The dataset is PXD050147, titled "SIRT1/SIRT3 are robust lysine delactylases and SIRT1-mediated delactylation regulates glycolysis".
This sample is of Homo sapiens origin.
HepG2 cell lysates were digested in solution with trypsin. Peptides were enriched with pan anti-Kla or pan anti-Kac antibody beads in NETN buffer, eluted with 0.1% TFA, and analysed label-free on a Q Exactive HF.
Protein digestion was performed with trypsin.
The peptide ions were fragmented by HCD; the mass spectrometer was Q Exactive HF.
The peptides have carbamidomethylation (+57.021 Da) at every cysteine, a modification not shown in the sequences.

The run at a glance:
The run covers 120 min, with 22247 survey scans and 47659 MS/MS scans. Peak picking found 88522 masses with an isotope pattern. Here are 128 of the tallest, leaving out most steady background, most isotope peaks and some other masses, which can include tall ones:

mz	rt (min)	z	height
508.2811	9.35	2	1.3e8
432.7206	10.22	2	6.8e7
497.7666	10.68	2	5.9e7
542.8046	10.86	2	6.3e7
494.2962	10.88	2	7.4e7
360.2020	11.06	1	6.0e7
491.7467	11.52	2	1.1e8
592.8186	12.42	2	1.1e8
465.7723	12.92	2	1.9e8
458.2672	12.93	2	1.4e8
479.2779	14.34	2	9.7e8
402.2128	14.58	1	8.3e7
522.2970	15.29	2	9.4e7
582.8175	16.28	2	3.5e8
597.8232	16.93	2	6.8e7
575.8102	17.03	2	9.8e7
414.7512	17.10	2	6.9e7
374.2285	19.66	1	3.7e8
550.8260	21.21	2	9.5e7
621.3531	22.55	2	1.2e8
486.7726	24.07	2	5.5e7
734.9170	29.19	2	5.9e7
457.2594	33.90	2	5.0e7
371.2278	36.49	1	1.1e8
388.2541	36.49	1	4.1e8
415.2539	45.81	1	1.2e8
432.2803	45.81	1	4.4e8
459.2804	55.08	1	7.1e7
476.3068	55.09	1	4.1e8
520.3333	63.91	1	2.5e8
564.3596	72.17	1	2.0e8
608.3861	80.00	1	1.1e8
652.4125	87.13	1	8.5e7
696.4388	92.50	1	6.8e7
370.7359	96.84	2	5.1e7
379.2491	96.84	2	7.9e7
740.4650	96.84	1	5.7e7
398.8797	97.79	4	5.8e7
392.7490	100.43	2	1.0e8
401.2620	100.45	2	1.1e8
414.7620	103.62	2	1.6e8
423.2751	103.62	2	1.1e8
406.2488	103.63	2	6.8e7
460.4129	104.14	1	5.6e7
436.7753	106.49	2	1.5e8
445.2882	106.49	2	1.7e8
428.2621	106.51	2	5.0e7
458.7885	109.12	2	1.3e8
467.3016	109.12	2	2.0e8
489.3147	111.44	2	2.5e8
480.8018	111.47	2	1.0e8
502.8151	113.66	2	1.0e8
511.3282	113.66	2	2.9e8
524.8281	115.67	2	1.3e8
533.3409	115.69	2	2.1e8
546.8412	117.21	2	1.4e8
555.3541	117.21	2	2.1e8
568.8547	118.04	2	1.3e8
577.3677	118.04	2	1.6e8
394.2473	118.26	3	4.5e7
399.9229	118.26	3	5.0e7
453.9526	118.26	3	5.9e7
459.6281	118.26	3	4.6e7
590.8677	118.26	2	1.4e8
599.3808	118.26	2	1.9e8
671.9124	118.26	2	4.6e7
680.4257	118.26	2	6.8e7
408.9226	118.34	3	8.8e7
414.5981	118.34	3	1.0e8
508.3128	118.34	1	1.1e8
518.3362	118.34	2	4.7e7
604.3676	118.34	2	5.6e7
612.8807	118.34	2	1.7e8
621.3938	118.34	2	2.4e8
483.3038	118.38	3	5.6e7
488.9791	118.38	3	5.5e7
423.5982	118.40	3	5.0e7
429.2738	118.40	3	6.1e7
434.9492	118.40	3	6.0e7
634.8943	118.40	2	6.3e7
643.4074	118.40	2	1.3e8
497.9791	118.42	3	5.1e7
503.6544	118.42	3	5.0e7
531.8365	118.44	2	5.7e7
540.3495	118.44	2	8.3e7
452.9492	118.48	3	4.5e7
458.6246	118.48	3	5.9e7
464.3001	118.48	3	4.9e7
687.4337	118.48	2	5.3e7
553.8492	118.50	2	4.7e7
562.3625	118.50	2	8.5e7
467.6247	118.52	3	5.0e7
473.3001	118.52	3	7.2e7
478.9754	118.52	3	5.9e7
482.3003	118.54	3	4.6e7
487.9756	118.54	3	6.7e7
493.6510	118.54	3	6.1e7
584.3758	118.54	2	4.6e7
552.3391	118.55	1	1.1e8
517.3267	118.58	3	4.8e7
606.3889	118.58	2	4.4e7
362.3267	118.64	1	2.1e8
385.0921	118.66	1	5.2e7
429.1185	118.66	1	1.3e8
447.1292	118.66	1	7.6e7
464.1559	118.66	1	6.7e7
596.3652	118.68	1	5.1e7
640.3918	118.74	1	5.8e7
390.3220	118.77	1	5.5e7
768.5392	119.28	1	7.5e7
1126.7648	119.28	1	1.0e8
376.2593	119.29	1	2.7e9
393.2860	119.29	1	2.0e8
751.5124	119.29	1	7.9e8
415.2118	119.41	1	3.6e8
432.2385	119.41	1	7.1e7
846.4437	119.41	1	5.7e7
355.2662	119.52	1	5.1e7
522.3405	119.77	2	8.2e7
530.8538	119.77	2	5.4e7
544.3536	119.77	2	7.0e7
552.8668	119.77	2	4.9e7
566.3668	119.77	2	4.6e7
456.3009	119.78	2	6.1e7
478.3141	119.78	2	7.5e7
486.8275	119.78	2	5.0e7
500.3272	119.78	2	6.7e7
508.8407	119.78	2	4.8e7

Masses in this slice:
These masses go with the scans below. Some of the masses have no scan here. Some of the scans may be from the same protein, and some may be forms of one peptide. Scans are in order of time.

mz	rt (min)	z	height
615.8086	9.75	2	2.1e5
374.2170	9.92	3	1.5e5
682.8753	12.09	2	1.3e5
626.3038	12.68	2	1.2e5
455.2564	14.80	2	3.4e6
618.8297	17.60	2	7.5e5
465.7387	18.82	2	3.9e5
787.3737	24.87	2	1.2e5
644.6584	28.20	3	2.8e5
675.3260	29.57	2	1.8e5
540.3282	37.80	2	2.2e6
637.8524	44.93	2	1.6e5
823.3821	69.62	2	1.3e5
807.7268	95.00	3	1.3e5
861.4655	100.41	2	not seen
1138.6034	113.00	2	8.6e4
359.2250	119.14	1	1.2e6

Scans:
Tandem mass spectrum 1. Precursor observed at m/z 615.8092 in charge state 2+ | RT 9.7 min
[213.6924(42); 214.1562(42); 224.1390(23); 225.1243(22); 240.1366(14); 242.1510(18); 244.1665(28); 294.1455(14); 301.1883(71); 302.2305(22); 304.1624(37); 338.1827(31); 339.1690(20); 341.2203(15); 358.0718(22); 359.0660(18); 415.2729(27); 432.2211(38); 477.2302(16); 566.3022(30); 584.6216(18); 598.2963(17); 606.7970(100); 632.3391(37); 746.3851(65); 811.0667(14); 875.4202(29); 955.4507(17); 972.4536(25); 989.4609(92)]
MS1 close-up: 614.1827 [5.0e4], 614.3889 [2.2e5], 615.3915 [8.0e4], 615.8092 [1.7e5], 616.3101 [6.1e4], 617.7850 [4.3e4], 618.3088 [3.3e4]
Fragment annotation:
304.16: y2 +ER
432.22: y3 +Q
632.34: y4 +K[Lactyl]
746.39: y5 +N
875.42: y6 +E
989.46: y7 +N
242.15: b2 +QL
224.14: b2-H2O
225.12: b2-NH3
338.18: b3-H2O
339.17: b3-NH3
214.16: a2
606.80: precursor-H2O^2
Possible sequences:
- QLNENK[Lactyl]QER (prob. 90%)

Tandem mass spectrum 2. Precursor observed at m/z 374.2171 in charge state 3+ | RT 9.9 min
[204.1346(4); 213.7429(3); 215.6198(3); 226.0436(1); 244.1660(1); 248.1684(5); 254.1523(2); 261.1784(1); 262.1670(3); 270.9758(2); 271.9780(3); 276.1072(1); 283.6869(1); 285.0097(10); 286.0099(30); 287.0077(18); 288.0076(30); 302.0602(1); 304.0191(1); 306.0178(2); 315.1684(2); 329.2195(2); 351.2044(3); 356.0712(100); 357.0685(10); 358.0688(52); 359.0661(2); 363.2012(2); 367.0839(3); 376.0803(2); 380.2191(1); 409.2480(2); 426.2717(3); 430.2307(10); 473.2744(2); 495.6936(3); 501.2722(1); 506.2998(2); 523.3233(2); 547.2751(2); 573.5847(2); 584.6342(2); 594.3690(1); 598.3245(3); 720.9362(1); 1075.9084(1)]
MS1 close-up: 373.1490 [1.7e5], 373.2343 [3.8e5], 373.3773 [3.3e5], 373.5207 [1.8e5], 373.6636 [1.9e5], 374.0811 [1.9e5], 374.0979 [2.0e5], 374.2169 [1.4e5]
Fragment annotation:
204.13: y2 +GK
430.23: y4 +PE
215.62: y4^2
501.27: y5 +A
598.32: y6 +P
329.22: b2 +K[Lactyl]K
426.27: b3 +P
523.32: b4 +P
262.17: b4^2
315.17: y3-H2O
409.25: b3-NH3
506.30: b4-NH3
Possible sequences:
- K[Lactyl]KPPPAPEGK (prob. 35%)
- other (prob. 65%)

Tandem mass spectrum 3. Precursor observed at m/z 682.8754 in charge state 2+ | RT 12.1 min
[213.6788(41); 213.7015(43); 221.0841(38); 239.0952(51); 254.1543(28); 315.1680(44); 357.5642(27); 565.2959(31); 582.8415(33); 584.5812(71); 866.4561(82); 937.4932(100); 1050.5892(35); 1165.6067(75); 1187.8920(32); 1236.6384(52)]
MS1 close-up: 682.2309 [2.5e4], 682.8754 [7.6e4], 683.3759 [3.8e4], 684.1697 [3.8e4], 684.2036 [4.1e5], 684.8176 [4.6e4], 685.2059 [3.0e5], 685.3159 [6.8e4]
Fragment annotation:
866.46: y7
937.49: y8 +A
1050.59: y9 +I
1165.61: y10 +D
1236.64: y11 +A
315.17: b3 +KAD
Possible sequences:
- KADIATSK[Lactyl]TTTR (prob. 35%)
- other (prob. 65%)

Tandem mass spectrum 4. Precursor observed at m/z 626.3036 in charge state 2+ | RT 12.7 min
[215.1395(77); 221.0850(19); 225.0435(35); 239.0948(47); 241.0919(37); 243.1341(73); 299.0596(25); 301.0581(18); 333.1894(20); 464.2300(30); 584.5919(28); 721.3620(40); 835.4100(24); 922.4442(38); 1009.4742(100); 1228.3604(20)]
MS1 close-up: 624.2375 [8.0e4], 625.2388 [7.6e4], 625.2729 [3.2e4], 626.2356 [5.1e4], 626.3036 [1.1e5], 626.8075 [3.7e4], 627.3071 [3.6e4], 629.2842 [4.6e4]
Fragment annotation:
333.19: y3 +ASR
464.23: y4 +M
721.36: y6 +GK[Lactyl]
835.41: y7 +N
922.44: y8 +S
1009.47: y9 +S
243.13: b2 +LE
215.14: a2
Possible sequences:
- LESSNGK[Lactyl]MASR (prob. 90%)

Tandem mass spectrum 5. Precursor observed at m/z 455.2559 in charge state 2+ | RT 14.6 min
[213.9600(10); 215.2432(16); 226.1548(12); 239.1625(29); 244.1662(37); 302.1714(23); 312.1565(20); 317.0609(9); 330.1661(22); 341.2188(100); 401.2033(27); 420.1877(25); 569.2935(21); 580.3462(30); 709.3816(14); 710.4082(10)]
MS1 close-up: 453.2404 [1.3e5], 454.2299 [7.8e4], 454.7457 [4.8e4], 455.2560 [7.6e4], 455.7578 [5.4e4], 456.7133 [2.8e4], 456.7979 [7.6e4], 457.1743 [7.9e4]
Fragment annotation:
244.17: y2 +PK
341.22: y3 +P
580.35: y6 +APA
709.38: y7 +E
330.17: b2 +K[Lactyl]E
401.20: b3 +A
569.29: b5 +PA
226.15: y2-H2O
312.16: b2-H2O
302.17: a2
Possible sequences:
- K[Lactyl]EAPAPPK (prob. 75%)
- other (prob. 25%)

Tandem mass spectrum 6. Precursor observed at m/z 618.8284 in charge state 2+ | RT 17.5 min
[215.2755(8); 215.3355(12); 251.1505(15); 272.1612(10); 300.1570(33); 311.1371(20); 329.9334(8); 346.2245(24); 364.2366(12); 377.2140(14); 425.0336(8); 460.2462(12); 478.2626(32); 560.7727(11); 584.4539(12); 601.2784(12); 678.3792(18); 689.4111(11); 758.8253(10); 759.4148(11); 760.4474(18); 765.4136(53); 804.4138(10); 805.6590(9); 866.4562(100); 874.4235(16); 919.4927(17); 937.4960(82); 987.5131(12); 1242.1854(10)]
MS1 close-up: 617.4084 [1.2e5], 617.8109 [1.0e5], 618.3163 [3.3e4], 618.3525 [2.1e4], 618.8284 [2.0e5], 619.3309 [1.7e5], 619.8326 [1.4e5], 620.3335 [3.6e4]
Fragment annotation:
377.21: y3 +TTR
478.26: y4 +T
678.38: y5 +K[Lactyl]
765.41: y6 +S
866.46: y7 +T
937.50: y8 +A
300.16: b3 +ADI
460.25: y4-H2O
919.49: y8-H2O
272.16: a3
Possible sequences:
- ADIATSK[Lactyl]TTTR (prob. 90%)

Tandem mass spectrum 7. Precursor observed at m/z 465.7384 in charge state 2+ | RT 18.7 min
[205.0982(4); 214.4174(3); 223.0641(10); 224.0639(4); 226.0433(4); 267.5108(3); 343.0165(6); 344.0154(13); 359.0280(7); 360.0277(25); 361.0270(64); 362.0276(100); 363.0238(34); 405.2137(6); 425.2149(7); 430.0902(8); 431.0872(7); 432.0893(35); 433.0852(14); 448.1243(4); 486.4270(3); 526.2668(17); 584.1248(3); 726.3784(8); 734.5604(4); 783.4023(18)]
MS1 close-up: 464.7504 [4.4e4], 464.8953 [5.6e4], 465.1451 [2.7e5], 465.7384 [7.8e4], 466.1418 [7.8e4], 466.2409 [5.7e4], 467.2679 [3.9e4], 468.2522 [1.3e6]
Fragment annotation:
425.21: y3 +YSR
526.27: y4 +T
726.38: y5 +K[Lactyl]
783.40: y6 +G
205.10: b2 +FG
405.21: b3 +K[Lactyl]
Possible sequences:
- FGK[Lactyl]TYSR (prob. 40%)
- other (prob. 60%)

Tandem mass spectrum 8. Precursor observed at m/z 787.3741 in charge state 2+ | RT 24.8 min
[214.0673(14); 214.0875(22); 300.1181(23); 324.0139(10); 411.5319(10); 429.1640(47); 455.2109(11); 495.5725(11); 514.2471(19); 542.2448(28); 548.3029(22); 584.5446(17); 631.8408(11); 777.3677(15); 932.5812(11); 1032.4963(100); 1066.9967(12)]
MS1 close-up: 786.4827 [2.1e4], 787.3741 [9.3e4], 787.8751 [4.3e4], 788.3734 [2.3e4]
Fragment annotation:
548.30: y5
777.37: y8 +GGD
1032.50: y11 +PSA
300.12: b3 +SPD
429.16: b4 +E
542.24: b5 +L
514.25: a5
455.21: internal PDEL
Possible sequences:
- SPDELPSAGGDGGK[Lactyl]SK (prob. 35%)
- other (prob. 65%)

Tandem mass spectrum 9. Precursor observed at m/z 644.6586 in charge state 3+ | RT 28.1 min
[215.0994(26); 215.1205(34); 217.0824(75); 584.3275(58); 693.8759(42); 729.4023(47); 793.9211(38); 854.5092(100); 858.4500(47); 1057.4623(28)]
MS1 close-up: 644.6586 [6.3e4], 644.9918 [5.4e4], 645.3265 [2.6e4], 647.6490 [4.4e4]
Fragment annotation: none
Possible sequences: unidentified

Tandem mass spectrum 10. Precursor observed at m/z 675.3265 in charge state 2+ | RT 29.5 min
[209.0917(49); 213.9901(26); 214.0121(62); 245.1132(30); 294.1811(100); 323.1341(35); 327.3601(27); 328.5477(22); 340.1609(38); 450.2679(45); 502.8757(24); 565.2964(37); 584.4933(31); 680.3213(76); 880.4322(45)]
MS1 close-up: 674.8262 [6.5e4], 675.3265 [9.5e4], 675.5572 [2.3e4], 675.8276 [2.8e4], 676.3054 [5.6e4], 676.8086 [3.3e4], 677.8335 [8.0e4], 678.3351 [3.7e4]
Fragment annotation:
294.18: y2 +FK
450.27: y4 +GV
565.30: y5 +D
680.32: y6 +D
880.43: y7 +K[Lactyl]
209.09: b2-H2O
323.13: b3-H2O
340.16: internal PNQ
Possible sequences:
- EPNQK[Lactyl]DDGVFK selected as M+1 (prob. 90%)

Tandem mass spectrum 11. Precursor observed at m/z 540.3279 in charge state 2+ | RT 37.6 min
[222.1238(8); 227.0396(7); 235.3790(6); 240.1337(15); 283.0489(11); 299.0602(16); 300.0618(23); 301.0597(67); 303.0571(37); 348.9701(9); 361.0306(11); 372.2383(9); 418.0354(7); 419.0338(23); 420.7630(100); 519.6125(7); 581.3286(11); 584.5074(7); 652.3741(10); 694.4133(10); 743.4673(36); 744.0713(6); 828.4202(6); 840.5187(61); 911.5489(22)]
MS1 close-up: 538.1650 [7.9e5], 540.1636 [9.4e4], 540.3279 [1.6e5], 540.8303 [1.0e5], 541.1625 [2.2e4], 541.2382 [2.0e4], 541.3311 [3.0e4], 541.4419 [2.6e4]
Fragment annotation:
743.47: y6
372.24: y6^2
840.52: y7 +P
420.76: y7^2
911.55: y8 +A
240.13: b3 +APA
222.12: b3-H2O
581.33: internal PPSK[Lactyl]V
694.41: internal PPSK[Lactyl]VI
Possible sequences:
- APAPPSK[Lactyl]VIK (prob. 35%)
- other (prob. 65%)

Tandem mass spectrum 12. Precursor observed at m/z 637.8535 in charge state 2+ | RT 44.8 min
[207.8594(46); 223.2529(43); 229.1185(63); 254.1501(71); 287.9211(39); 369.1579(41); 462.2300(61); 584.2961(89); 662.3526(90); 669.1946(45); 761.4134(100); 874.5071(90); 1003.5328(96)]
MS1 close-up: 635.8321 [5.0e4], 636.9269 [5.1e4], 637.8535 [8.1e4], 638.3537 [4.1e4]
Fragment annotation:
462.23: y4
662.35: y5 +K[Lactyl]
761.41: y6 +V
874.51: y7 +I
1003.53: y8 +E
254.15: b3-H2O
229.12: internal VE
Possible sequences:
- ATVEIVK[Lactyl]TADR (prob. 90%)

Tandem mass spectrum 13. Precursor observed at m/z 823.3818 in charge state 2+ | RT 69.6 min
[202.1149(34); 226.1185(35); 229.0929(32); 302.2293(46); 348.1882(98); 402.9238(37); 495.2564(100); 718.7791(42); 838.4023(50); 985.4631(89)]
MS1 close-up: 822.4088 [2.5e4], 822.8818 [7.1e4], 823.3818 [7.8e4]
Fragment annotation:
348.19: y3 +SNK
495.26: y4 +F
838.40: y7 +DEV
985.46: y8 +F
229.09: b3 +GGN
Possible sequences:
- GGNGSSK[Lactyl]FDEVFSNK selected as M+1 (prob. 40%)
- other (prob. 60%)

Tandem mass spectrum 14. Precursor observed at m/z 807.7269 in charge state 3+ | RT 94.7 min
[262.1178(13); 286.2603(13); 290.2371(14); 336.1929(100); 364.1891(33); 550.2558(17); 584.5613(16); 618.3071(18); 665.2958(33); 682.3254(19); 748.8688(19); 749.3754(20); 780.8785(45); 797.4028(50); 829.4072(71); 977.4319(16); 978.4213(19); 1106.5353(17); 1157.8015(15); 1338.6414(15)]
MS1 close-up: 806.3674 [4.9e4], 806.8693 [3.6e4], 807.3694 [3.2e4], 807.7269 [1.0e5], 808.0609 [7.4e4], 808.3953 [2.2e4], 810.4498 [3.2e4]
Fragment annotation:
682.33: y5
780.88: y13^2
829.41: y14^2 +P
364.19: b2 +K[Lactyl]Y
665.30: b4 +WD
336.19: a2
Possible sequences:
- K[Lactyl]YWDVPPPGFEHITPM[Oxidation]QYK (prob. 40%)
- other (prob. 60%)

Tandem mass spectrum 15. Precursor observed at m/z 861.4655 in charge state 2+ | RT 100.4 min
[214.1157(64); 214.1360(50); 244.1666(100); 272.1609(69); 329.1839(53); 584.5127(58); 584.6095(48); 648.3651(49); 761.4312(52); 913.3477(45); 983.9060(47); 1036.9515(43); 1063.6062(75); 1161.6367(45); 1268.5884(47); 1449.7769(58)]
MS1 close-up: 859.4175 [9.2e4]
Fragment annotation:
648.37: y6
761.43: y7 +L
1449.78: y14
272.16: b2 +K[Lactyl]A
329.18: b3 +G
244.17: a2
Possible sequences:
- K[Lactyl]AGCAVTSLLASELTK selected as M+1 (prob. 40%)
- other (prob. 60%)

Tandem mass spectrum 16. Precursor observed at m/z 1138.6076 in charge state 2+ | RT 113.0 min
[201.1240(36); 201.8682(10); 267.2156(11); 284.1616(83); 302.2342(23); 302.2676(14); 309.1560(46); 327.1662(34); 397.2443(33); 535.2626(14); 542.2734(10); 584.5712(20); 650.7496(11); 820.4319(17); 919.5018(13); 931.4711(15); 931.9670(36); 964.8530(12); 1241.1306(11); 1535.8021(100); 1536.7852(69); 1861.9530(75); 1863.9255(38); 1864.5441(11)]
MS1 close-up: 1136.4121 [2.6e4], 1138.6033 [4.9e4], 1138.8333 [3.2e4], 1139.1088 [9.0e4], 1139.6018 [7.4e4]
Fragment annotation:
535.26: y3 +K[Lactyl]CR
820.43: y6 +TAL
919.50: y7 +V
1535.80: y12
1861.95: y15 +PTQ
931.47: y15^2
201.12: b2 +TV
284.16: b3-H2O
397.24: b4-H2O
309.16: internal PTQ-H2O
327.17: internal PTQ
Possible sequences:
- TVTIPTQPYQDIVTALK[Lactyl]CR (prob. 40%)
- other (prob. 60%)

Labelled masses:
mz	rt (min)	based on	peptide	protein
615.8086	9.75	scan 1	QLNENK[Lactyl]QER	U2AF2
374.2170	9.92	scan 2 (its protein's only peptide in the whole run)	K[Lactyl]KPPPAPEGK (only a guess)	LARP1, if the peptide is right (rests on one peptide)
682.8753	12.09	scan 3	KADIATSK[Lactyl]TTTR (only a guess)	WAPL, if the peptide is right
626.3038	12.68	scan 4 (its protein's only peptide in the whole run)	LESSNGK[Lactyl]MASR	LUC7L (rests on one peptide)
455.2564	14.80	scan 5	K[Lactyl]EAPAPPK (uncertain)	RPL23A, if the peptide is right
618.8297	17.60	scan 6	ADIATSK[Lactyl]TTTR	WAPL
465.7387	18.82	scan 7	FGK[Lactyl]TYSR (only a guess)	WAPL, if the peptide is right
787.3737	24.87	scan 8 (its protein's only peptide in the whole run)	SPDELPSAGGDGGK[Lactyl]SK (only a guess)	DIAPH1, if the peptide is right (rests on one peptide)
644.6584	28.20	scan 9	no label	-
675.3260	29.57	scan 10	EPNQK[Lactyl]DDGVFK selected as M+1	WAPL
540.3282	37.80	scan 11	APAPPSK[Lactyl]VIK (only a guess)	WAPL, if the peptide is right
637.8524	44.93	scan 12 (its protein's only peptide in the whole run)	ATVEIVK[Lactyl]TADR	SFMBT1 (rests on one peptide)
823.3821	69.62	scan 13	GGNGSSK[Lactyl]FDEVFSNK selected as M+1 (only a guess)	WAPL, if the peptide is right
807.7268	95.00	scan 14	K[Lactyl]YWDVPPPGFEHITPM[Oxidation]QYK (only a guess)	U2AF2, if the peptide is right
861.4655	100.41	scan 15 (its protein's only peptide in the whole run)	K[Lactyl]AGCAVTSLLASELTK selected as M+1 (only a guess)	DIAPH1, if the peptide is right (rests on one peptide)
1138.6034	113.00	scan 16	TVTIPTQPYQDIVTALK[Lactyl]CR (only a guess)	WAPL, if the peptide is right
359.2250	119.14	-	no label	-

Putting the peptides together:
- Scans 6 and 10: 2 peptides of Wings apart-like protein homolog (WAPL, Q7Z5K2). These scans cover residues 402-412 and 587-597 of its 1190 residues. Scans 3, 7, 11, 13 and 16 may belong here too.